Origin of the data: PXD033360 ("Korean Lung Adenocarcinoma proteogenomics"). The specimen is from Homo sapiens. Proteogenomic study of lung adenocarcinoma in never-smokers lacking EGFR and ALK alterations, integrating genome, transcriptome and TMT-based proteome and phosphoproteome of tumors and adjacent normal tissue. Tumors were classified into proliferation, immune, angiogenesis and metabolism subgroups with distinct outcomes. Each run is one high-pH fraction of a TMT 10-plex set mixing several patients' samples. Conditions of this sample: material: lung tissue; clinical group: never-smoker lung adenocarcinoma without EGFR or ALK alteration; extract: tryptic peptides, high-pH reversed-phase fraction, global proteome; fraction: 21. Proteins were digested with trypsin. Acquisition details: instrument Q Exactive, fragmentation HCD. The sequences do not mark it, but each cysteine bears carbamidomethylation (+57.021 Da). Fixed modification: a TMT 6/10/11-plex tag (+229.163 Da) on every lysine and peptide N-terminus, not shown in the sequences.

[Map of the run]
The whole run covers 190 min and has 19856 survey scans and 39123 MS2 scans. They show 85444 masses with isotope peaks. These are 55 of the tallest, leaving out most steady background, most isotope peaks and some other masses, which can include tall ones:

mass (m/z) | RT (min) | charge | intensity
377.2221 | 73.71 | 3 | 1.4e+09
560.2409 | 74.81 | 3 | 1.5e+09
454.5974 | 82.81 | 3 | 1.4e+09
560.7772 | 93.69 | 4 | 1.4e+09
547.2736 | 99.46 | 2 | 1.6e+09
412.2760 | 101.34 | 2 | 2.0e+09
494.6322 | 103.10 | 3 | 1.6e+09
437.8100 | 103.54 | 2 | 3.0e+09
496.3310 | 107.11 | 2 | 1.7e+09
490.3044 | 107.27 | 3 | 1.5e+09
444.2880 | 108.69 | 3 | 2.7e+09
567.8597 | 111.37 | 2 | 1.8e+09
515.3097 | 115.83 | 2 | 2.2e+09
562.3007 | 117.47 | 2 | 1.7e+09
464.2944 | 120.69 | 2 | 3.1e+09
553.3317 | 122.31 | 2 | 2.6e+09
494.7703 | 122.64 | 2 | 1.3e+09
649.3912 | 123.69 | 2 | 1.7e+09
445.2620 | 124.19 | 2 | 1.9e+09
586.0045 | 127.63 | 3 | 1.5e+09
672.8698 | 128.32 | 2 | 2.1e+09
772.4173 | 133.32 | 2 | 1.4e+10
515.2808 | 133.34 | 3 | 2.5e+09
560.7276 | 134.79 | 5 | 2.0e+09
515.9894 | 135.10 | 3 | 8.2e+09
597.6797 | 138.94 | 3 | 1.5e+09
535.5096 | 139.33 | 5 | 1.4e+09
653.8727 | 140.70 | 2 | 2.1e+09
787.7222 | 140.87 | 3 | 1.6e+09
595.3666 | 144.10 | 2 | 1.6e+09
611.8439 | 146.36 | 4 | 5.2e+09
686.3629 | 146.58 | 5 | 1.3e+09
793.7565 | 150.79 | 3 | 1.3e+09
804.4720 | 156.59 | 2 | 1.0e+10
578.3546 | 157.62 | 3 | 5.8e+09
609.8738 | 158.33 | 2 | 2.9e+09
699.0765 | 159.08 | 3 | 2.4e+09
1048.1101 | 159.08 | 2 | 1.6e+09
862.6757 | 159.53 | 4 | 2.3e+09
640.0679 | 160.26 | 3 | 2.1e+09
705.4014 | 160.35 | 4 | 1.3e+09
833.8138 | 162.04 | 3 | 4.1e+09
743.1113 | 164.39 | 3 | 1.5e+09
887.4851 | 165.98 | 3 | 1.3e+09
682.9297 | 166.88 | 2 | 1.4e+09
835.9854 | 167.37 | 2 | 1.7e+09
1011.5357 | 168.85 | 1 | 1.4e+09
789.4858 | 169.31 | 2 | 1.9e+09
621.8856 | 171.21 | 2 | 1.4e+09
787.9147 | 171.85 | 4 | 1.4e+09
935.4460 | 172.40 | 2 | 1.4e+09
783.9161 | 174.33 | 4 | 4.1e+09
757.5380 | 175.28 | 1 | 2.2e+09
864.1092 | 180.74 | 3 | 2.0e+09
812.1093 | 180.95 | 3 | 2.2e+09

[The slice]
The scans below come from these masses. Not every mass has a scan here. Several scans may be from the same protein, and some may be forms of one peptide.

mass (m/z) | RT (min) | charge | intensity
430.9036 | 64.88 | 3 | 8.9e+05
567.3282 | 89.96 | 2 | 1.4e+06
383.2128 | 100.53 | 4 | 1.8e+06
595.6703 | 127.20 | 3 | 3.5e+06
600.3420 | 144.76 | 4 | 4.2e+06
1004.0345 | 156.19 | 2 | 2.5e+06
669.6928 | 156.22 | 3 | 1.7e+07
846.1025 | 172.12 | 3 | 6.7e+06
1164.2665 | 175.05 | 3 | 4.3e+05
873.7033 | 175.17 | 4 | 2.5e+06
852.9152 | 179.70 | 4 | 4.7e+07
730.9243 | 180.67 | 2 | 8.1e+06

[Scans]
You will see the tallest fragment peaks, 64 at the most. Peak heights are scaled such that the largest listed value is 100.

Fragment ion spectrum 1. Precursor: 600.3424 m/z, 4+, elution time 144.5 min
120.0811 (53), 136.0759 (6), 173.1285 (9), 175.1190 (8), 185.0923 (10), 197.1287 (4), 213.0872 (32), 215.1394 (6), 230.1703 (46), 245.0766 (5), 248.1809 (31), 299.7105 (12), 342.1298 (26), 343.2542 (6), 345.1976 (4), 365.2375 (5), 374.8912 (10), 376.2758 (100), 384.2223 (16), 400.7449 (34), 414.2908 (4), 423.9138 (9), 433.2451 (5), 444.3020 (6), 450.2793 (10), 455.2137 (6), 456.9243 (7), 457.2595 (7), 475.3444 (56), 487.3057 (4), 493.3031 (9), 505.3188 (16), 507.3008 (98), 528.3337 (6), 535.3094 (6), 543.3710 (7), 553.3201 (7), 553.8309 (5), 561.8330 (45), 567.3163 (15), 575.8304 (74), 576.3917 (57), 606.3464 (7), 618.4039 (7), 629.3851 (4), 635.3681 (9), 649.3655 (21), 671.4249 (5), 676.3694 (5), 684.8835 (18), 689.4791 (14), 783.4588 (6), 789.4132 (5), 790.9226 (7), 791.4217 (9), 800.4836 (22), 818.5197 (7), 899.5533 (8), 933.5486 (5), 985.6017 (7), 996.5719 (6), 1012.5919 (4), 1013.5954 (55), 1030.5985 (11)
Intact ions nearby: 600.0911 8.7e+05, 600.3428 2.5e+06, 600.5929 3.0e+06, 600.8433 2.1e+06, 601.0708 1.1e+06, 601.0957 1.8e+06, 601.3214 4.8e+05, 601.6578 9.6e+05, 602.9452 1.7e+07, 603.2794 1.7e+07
Marked peaks: 376.2758 is y_1; 475.3444 is y_2; 576.3917 is y_3; 689.4791 is y_4; 818.5197 is y_5; 933.5486 is y_6; 1030.5985 is y_7; 800.4836 is b_5; 400.7449 is b_5^2; 899.5533 is b_6; 450.2793 is b_6^2; 1013.5954 is b_7; 507.3008 is b_7^2; 575.8304 is b_8^2; 384.2223 is b_8^3; 649.3655 is b_9^2; 433.2451 is b_9^3; 684.8835 is b_10^2; 456.9243 is b_10^3; 790.9226 is b_12^2; 1012.5919 is y_7-H2O; 791.4217 is y_12-NH3^2; 783.4588 is b_5-NH3; 996.5719 is b_7-NH3; 567.3163 is b_8-NH3^2; 676.3694 is b_10-NH3^2; 985.6017 is a_7; 185.0923 is internal PD-CO; 197.1287 is internal LT-H2O; 213.0872 is internal PD; 215.1394 is internal LT; 245.0766 is internal DE; 342.1298 is internal PDE; 455.2137 is internal PDEL; 120.0811 is imm F; 230.1703 is intact tag; 457.2595 is b_10^3 isotope
Best match: RVSLDVNHFAPDELTVK 99%
From: Heat shock protein beta-1 (HSPB1, P04792)

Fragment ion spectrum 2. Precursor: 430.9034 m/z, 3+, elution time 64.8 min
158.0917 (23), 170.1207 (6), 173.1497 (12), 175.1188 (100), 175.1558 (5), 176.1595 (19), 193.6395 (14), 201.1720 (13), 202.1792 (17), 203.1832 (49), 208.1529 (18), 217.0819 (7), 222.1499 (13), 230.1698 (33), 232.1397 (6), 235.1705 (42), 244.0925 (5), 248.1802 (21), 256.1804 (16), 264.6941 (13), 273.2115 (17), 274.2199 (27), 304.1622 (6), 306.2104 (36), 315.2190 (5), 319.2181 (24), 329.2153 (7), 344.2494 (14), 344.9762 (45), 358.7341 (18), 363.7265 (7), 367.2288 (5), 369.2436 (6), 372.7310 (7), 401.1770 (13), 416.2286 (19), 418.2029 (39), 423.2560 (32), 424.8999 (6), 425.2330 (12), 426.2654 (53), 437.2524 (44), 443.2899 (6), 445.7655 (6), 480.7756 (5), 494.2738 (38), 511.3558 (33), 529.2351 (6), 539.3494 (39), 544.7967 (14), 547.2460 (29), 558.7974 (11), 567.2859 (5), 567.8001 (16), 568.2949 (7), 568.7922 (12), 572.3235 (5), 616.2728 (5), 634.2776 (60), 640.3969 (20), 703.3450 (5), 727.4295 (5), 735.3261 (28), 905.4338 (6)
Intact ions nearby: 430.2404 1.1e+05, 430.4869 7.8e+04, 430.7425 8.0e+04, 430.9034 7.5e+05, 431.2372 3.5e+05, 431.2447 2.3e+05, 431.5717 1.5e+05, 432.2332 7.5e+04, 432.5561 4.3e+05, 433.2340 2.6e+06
Marked peaks: 175.1188 is y_1; 304.1622 is y_2; 418.2029 is y_3; 547.2460 is y_4; 634.2776 is y_5; 735.3261 is y_6; 905.4338 is y_8; 193.6395 is b_1^2; 443.2899 is b_2; 222.1499 is b_2^2; 329.2153 is b_4^2; 372.7310 is b_5^2; 437.2524 is b_6^2; 494.2738 is b_7^2; 558.7974 is b_8^2; 158.0917 is y_1-NH3; 401.1770 is y_3-NH3; 529.2351 is y_4-H2O; 616.2728 is y_5-H2O; 426.2654 is b_2-NH3; 539.3494 is b_3-NH3; 640.3969 is b_4-NH3; 727.4295 is b_5-NH3; 363.7265 is b_5-H2O^2; 424.8999 is p-H2O^3; 217.0819 is internal SE; 244.0925 is internal EN; 230.1698 is intact tag
Best match: RGITSENER 99%
From: Wolframin (WFS1, O76024)

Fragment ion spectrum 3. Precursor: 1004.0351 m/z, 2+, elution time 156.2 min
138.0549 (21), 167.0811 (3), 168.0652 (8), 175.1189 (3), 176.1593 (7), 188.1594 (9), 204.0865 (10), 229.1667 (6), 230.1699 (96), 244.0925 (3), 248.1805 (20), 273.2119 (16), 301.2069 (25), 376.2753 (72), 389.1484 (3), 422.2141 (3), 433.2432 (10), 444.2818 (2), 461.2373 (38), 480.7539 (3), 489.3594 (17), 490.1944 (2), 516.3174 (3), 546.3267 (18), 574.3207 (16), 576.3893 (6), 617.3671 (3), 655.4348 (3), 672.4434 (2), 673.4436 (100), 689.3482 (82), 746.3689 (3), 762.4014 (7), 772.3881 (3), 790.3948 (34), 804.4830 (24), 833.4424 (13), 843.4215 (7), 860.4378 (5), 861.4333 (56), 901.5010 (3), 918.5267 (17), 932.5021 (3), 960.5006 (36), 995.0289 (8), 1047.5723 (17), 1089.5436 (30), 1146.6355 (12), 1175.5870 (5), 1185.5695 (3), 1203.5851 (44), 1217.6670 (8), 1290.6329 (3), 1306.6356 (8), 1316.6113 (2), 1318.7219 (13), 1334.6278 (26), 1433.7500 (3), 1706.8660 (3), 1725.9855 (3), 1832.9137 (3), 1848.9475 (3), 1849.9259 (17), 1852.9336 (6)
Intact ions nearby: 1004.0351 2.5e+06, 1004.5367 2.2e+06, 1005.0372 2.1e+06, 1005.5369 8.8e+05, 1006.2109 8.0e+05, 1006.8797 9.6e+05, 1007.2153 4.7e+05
Marked peaks: 376.2753 is y_1; 489.3594 is y_2; 576.3893 is y_3; 673.4436 is y_4; 804.4830 is y_5; 918.5267 is y_6; 1047.5723 is y_7; 1146.6355 is y_8; 1217.6670 is y_9; 1318.7219 is y_10; 1433.7500 is y_11; 1706.8660 is y_13; 301.2069 is b_1; 461.2373 is b_2; 574.3207 is b_3; 689.3482 is b_4; 790.3948 is b_5; 861.4333 is b_6; 960.5006 is b_7; 1089.5436 is b_8; 1203.5851 is b_9; 1334.6278 is b_10; 655.4348 is y_4-H2O; 901.5010 is y_6-NH3; 772.3881 is b_5-H2O; 843.4215 is b_6-H2O; 1185.5695 is b_9-H2O; 1316.6113 is b_10-H2O; 273.2119 is a_1; 433.2432 is a_2; 546.3267 is a_3; 762.4014 is a_5; 833.4424 is a_6; 932.5021 is a_7; 1175.5870 is a_9; 1306.6356 is a_10; 995.0289 is p-H2O^2; 244.0925 is internal EN; 389.1484 is internal CLD; 490.1944 is internal CLDT; 230.1699 is intact tag
Best match: ACLDTAVENMPSLK 99%
From: Fatty acid synthase (FASN, P49327)

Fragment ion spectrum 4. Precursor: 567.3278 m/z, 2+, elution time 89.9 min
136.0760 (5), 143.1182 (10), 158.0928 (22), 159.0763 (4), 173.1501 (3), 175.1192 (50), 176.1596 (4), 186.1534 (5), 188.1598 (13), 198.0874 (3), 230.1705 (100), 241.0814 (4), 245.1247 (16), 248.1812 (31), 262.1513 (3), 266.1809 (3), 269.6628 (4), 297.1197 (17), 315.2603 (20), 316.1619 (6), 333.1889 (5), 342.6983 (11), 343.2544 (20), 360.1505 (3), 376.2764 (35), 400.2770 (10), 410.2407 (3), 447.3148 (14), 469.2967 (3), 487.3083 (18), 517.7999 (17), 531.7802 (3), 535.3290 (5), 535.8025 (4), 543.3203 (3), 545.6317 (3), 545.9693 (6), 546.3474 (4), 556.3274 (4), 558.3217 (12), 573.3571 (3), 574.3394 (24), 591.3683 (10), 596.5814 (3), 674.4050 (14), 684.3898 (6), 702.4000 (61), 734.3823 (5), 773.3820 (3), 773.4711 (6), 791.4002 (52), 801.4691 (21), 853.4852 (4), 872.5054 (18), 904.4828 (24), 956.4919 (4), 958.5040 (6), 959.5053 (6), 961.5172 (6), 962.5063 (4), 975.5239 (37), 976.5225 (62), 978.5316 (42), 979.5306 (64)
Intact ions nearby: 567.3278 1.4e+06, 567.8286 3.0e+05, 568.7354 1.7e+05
Marked peaks: 175.1192 is y_1; 262.1513 is y_2; 333.1889 is y_3; 734.3823 is y_7; 791.4002 is y_8; 343.2544 is b_1; 400.2770 is b_2; 487.3083 is b_3; 574.3394 is b_4; 702.4000 is b_5; 801.4691 is b_6; 872.5054 is b_7; 158.0928 is y_1-NH3; 245.1247 is y_2-NH3; 316.1619 is y_3-NH3; 469.2967 is b_3-H2O; 556.3274 is b_4-H2O; 684.3898 is b_5-H2O; 315.2603 is a_1; 546.3474 is a_4; 674.4050 is a_5; 773.4711 is a_6; 558.3217 is p-H2O^2; 360.1505 is internal GSSQ; 230.1705 is intact tag
Best match: LGSSQVASR 99%
From: Integrator complex subunit 1 (INTS1, Q8N201)

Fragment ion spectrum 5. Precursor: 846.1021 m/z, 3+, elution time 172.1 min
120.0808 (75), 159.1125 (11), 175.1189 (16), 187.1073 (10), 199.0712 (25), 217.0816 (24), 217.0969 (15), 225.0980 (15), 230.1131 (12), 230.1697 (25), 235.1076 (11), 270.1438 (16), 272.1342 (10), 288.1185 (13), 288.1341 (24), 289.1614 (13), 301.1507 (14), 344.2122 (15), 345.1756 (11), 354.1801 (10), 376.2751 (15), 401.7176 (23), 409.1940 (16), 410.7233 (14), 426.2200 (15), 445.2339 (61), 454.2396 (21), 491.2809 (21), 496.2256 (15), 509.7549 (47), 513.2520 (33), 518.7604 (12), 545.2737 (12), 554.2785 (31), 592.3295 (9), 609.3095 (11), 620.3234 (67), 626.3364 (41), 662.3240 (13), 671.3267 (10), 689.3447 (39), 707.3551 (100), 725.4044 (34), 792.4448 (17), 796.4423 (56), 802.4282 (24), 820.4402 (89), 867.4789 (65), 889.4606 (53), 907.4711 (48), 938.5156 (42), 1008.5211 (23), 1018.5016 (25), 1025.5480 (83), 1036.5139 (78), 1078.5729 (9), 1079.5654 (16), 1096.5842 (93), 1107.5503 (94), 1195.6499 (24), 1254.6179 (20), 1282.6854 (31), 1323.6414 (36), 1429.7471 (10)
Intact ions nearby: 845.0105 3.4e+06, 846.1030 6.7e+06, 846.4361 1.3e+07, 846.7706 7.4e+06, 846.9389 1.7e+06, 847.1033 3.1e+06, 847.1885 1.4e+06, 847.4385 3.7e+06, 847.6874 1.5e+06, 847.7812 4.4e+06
Marked peaks: 175.1189 is y_1; 289.1614 is y_2; 426.2200 is y_3; 513.2520 is y_4; 626.3364 is y_5; 725.4044 is y_6; 796.4423 is y_7; 867.4789 is y_8; 938.5156 is y_9; 1025.5480 is y_10; 1096.5842 is y_11; 1195.6499 is y_12; 1282.6854 is y_13; 1429.7471 is y_14; 344.2122 is b_1; 491.2809 is b_2; 620.3234 is b_3; 707.3551 is b_4; 820.4402 is b_5; 907.4711 is b_6; 1036.5139 is b_7; 1107.5503 is b_8; 1254.6179 is b_9; 272.1342 is y_2-NH3; 409.1940 is y_3-NH3; 496.2256 is y_4-NH3; 609.3095 is y_5-NH3; 1008.5211 is y_10-NH3; 1078.5729 is y_11-H2O; 1079.5654 is y_11-NH3; 689.3447 is b_4-H2O; 802.4282 is b_5-H2O; 889.4606 is b_6-H2O; 1018.5016 is b_7-H2O; 1323.6414 is b_10-H2O; 592.3295 is a_3; 792.4448 is a_5; 159.1125 is internal SV-CO; 187.1073 is internal SV; 199.0712 is internal ES-H2O; 217.0816 is internal ES; 217.0969 is internal FS-H2O; 225.0980 is internal SH; 230.1131 is internal ASA; 235.1076 is internal FS; 288.1185 is internal SEA; 301.1507 is internal ASAA; 345.1756 is internal SVAS; 120.0808 is imm F; 230.1697 is intact tag
Best match: NFESLSEAFSVASAAAVLSHNR 99%
From: Dolichyl-diphosphooligosaccharide--protein glycosyltransferase subunit 2 (RPN2, P04844)

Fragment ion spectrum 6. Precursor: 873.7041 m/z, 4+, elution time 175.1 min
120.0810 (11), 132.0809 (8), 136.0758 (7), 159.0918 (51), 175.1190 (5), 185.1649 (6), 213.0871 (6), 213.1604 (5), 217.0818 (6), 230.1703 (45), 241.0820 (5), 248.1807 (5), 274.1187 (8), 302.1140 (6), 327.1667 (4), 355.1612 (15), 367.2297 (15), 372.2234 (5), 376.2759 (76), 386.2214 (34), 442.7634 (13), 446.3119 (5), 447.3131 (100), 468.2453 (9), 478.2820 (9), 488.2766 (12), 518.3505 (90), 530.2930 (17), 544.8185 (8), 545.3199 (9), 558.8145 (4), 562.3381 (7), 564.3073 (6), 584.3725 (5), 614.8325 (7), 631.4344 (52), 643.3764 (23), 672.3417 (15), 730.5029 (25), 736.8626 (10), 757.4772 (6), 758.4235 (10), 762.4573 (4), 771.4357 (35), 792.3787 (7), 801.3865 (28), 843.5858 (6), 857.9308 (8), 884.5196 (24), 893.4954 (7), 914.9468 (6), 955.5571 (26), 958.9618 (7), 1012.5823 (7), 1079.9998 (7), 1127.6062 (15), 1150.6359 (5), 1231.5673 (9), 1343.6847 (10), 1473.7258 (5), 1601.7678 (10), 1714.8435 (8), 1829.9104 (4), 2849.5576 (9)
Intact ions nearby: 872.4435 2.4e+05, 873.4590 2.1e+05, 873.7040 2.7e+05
Marked peaks: 376.2759 is y_1; 447.3131 is y_2; 518.3505 is y_3; 631.4344 is y_4; 730.5029 is y_5; 843.5858 is y_6; 367.2297 is b_1; 530.2930 is b_2; 643.3764 is b_3; 771.4357 is b_4; 386.2214 is b_4^2; 884.5196 is b_5; 442.7634 is b_5^2; 955.5571 is b_6; 478.2820 is b_6^2; 1012.5823 is b_7; 1127.6062 is b_8; 564.3073 is b_8^2; 614.8325 is b_9^2; 1343.6847 is b_10; 672.3417 is b_10^2; 736.8626 is b_11^2; 1601.7678 is b_12; 801.3865 is b_12^2; 1714.8435 is b_13; 857.9308 is b_13^2; 914.9468 is b_14^2; 1231.5673 is b_20^2; 792.3787 is b_12-H2O^2; 1079.9998 is b_17-H2O^2; 185.1649 is internal LV-CO; 213.1604 is internal LV; 217.0818 is internal DT; 274.1187 is internal DW-CO; 302.1140 is internal DW; 136.0758 is imm Y; 159.0918 is imm W; 230.1703 is intact tag
Best match: HYLQLAGDTDEELNSCTAVDWLVLAAK as its M+1 isotope 99%
From: Wolframin (WFS1, O76024)

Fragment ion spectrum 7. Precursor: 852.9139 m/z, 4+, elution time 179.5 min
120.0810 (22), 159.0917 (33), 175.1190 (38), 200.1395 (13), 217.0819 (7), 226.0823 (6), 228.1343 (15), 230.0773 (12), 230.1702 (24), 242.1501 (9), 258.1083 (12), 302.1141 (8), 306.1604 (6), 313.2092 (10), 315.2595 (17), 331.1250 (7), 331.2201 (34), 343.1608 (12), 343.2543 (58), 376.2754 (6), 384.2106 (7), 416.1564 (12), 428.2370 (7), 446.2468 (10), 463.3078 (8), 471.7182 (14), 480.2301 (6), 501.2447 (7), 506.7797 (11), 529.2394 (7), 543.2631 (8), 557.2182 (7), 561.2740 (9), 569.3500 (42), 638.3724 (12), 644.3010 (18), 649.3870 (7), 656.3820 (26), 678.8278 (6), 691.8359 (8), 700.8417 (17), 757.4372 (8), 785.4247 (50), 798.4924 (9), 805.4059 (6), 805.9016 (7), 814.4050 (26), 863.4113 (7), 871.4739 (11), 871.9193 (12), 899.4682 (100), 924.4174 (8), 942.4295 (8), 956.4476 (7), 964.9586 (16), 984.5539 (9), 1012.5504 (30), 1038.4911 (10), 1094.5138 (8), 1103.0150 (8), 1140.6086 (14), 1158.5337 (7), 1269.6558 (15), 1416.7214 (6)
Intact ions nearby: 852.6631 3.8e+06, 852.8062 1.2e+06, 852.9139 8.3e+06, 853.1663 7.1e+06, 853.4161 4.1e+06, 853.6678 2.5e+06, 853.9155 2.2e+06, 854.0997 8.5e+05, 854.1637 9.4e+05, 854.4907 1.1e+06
Marked peaks: 175.1190 is y_1; 331.2201 is y_2; 446.2468 is y_3; 561.2740 is y_4; 343.2543 is b_1; 569.3500 is b_3; 656.3820 is b_4; 785.4247 is b_5; 899.4682 is b_6; 1012.5504 is b_7; 1140.6086 is b_8; 1269.6558 is b_9; 1416.7214 is b_10; 313.2092 is y_2-H2O; 428.2370 is y_3-H2O; 543.2631 is y_4-H2O; 638.3724 is b_4-H2O; 315.2595 is a_1; 871.4739 is a_6; 984.5539 is a_7; 200.1395 is internal NL-CO; 217.0819 is internal ES; 228.1343 is internal NL; 230.0773 is internal DN; 242.1501 is internal LQ; 258.1083 is internal QE; 302.1141 is internal WD; 331.1250 is internal SEN; 343.1608 is internal DNL; 416.1564 is internal WDN; 529.2394 is internal WDNL; 557.2182 is internal PESEN; 120.0810 is imm F; 159.0917 is imm W; 230.1702 is intact tag
Best match: LPESENLQEFWDNLIGGVDM(ox)VTDDDRR 99%
From: Fatty acid synthase (FASN, P49327)

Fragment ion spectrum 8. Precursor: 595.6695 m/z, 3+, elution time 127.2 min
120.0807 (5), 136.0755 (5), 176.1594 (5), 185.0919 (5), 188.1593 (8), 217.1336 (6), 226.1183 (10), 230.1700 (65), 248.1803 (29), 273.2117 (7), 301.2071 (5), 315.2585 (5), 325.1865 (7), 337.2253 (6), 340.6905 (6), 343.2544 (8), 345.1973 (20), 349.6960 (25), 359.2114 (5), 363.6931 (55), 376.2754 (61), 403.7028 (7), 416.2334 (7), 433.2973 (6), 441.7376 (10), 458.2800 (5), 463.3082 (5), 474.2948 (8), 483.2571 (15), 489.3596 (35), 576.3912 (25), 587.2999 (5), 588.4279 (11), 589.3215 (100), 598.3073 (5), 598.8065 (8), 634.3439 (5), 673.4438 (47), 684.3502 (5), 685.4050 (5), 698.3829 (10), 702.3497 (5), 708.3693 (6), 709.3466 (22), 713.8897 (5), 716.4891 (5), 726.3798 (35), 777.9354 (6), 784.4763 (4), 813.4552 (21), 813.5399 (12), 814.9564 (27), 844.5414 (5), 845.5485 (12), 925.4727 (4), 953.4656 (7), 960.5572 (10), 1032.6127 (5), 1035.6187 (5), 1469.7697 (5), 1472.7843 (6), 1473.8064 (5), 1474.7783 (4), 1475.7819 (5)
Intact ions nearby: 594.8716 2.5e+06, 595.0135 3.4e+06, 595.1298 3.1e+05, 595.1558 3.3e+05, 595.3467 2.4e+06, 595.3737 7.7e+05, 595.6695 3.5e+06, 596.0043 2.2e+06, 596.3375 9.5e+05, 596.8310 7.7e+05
Marked peaks: 376.2754 is y_1; 489.3596 is y_2; 576.3912 is y_3; 673.4438 is y_4; 337.2253 is y_4^2; 960.5572 is y_7; 343.2544 is b_1; 474.2948 is b_2; 589.3215 is b_3; 726.3798 is b_4; 363.6931 is b_4^2; 441.7376 is b_6^2; 784.4763 is y_5-H2O; 708.3693 is b_4-H2O; 483.2571 is b_7-H2O^2; 315.2585 is a_1; 698.3829 is a_4; 185.0919 is internal PS; 230.1700 is intact tag
Best match: LMDHVGTEPSIK 99%
From: Dolichyl-diphosphooligosaccharide--protein glycosyltransferase subunit 2 (RPN2, P04844)

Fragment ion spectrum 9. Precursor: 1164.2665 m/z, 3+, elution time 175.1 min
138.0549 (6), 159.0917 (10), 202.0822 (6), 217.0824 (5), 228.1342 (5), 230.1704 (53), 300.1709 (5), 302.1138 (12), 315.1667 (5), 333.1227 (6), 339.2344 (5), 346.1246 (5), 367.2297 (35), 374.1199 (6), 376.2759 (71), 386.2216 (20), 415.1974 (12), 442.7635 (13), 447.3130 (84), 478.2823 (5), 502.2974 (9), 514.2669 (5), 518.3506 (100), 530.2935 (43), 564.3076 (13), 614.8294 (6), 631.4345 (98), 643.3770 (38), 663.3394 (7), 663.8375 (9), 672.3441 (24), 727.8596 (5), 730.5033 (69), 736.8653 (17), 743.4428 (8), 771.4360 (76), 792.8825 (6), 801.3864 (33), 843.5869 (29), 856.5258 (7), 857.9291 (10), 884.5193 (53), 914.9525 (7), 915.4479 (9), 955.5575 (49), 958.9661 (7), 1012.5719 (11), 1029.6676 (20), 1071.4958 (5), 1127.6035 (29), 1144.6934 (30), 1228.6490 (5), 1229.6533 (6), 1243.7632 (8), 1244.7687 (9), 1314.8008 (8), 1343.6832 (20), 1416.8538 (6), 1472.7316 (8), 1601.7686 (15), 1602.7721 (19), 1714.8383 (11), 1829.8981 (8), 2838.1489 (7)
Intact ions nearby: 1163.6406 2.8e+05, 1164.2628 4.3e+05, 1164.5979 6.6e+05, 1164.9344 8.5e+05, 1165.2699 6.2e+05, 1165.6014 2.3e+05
Marked peaks: 376.2759 is y_1; 447.3130 is y_2; 518.3506 is y_3; 631.4345 is y_4; 730.5033 is y_5; 843.5869 is y_6; 1029.6676 is y_7; 1144.6934 is y_8; 1243.7632 is y_9; 1314.8008 is y_10; 367.2297 is b_1; 530.2935 is b_2; 643.3770 is b_3; 771.4360 is b_4; 386.2216 is b_4^2; 884.5193 is b_5; 442.7635 is b_5^2; 955.5575 is b_6; 478.2823 is b_6^2; 1012.5719 is b_7; 1127.6035 is b_8; 564.3076 is b_8^2; 1228.6490 is b_9; 614.8294 is b_9^2; 1343.6832 is b_10; 672.3441 is b_10^2; 1472.7316 is b_11; 736.8653 is b_11^2; 1601.7686 is b_12; 801.3864 is b_12^2; 1714.8383 is b_13; 857.9291 is b_13^2; 914.9525 is b_14^2; 663.3394 is b_10-H2O^2; 663.8375 is b_10-NH3^2; 727.8596 is b_11-H2O^2; 339.2344 is a_1; 502.2974 is a_2; 743.4428 is a_4; 856.5258 is a_5; 202.0822 is internal NS; 217.0824 is internal DT; 228.1342 is internal LN; 300.1709 is internal WL; 302.1138 is internal DW; 315.1667 is internal LNS; 333.1227 is internal CTA; 346.1246 is internal TDE; 374.1199 is internal DEE; 415.1974 is internal DWL; 514.2669 is internal VDWL; 159.0917 is imm W; 230.1704 is intact tag; 915.4479 is b_14^2 isotope; 1229.6533 is b_9 isotope; 1244.7687 is y_9 isotope; 1602.7721 is b_12 isotope
Best match: HYLQLAGDTDEELNSCTAVDWLVLAAK 99%
From: Wolframin (WFS1, O76024)

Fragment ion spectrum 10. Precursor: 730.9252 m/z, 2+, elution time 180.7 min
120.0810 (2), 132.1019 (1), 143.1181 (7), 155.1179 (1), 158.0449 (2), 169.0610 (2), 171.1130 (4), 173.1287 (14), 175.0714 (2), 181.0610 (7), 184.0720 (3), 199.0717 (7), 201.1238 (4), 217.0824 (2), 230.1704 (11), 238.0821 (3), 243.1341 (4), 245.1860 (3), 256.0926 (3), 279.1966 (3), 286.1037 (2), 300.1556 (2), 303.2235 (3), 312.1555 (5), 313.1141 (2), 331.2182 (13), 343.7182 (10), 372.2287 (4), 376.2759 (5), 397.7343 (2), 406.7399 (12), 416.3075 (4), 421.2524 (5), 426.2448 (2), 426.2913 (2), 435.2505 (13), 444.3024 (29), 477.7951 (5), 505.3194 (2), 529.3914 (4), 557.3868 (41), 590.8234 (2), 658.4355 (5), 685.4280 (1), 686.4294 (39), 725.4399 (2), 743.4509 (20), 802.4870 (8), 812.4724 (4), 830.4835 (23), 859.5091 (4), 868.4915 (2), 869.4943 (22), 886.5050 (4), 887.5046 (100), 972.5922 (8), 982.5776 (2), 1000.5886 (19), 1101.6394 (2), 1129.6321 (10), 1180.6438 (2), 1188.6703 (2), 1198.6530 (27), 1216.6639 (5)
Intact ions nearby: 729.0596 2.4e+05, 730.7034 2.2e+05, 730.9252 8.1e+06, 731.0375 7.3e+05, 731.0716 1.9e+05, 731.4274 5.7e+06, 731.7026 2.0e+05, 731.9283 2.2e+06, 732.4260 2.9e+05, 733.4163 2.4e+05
Marked peaks: 132.1019 is y_1; 245.1860 is y_2; 331.2182 is b_1; 444.3024 is b_2; 557.3868 is b_3; 686.4294 is b_4; 743.4509 is b_5; 830.4835 is b_6; 887.5046 is b_7; 1000.5886 is b_8; 1129.6321 is b_9; 1216.6639 is b_10; 426.2913 is b_2-H2O; 725.4399 is b_5-H2O; 812.4724 is b_6-H2O; 869.4943 is b_7-H2O; 982.5776 is b_8-H2O; 1198.6530 is b_10-H2O; 303.2235 is a_1; 416.3075 is a_2; 529.3914 is a_3; 658.4355 is a_4; 802.4870 is a_6; 859.5091 is a_7; 972.5922 is a_8; 1101.6394 is a_9; 1188.6703 is a_10; 143.1181 is internal GL-CO; 171.1130 is internal GL; 173.1287 is internal SI-CO; 199.0717 is internal ES-H2O; 201.1238 is internal SI; 217.0824 is internal ES; 243.1341 is internal LE; 300.1556 is internal LEG; 230.1704 is intact tag
Best match: TLLEGSGLESII 99%
From: Fatty acid synthase (FASN, P49327) (or a close relative)

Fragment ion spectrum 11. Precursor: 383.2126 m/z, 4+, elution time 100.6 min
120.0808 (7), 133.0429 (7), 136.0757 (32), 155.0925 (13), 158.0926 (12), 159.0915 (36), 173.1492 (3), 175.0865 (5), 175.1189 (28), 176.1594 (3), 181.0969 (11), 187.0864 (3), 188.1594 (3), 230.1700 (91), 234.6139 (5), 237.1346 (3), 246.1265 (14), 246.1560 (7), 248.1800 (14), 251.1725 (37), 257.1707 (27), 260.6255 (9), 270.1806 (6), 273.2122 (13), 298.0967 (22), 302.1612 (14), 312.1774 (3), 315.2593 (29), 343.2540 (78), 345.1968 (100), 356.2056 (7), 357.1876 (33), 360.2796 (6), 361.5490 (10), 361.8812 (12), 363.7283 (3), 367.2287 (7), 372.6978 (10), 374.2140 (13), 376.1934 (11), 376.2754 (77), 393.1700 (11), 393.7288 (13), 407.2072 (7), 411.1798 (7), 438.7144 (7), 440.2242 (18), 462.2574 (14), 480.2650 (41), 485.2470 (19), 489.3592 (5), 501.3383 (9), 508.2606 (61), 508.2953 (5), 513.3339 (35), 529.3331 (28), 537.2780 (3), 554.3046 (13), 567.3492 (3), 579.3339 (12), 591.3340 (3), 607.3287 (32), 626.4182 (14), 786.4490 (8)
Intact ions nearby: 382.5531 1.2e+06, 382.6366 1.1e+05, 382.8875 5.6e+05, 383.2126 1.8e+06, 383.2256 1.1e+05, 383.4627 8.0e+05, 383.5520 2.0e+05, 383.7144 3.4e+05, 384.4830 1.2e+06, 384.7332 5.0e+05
Marked peaks: 376.2754 is y_1; 513.3339 is y_2; 257.1707 is y_2^2; 626.4182 is y_3; 786.4490 is y_4; 393.7288 is y_4^2; 462.2574 is y_5^2; 345.1968 is b_1; 508.2606 is b_2; 607.3287 is b_3; 372.6978 is b_4^2; 480.2650 is a_2; 579.3339 is a_3; 411.1798 is internal HCL; 133.0429 is imm C(cam); 136.0757 is imm Y; 230.1700 is intact tag
Best match: DYVHCLHK 99%
From: Integrator complex subunit 1 (INTS1, Q8N201)

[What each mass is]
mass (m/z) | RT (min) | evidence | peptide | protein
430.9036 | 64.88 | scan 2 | RGITSENER | WFS1
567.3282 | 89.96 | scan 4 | LGSSQVASR | INTS1
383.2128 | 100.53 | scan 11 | DYVHCLHK | INTS1
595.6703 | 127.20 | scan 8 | LMDHVGTEPSIK | RPN2
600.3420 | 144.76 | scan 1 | RVSLDVNHFAPDELTVK | HSPB1
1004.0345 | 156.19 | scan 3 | ACLDTAVENMPSLK | FASN
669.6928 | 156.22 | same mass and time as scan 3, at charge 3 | ACLDTAVENMPSLK | FASN
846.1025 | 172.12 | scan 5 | NFESLSEAFSVASAAAVLSHNR | RPN2
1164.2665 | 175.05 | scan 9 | HYLQLAGDTDEELNSCTAVDWLVLAAK | WFS1
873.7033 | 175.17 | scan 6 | HYLQLAGDTDEELNSCTAVDWLVLAAK as its M+1 isotope | WFS1
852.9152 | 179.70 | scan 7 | LPESENLQEFWDNLIGGVDM(ox)VTDDDRR | FASN
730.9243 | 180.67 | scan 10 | TLLEGSGLESII | FASN (or a close relative)

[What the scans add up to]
- Scans 2, 6 and 9: 2 peptides of Wolframin (WFS1, O76024). These scans cover residues 109-135 and 153-161 of its 890 residues.
- Scans 3, 7 and 10: 3 peptides of Fatty acid synthase (FASN, P49327). These scans cover residues 13-39, 1226-1239 and 2483-2494 of its 2511 residues. 1 of the peptides could also come from a close relative.
- Scans 4 and 11: 2 peptides of Integrator complex subunit 1 (INTS1, Q8N201). These scans cover residues 607-614 and 979-987 of its 2190 residues.
- Scans 5 and 8: 2 peptides of Dolichyl-diphosphooligosaccharide--protein glycosyltransferase subunit 2 (RPN2, P04844). These scans cover residues 218-229 and 245-266 of its 631 residues.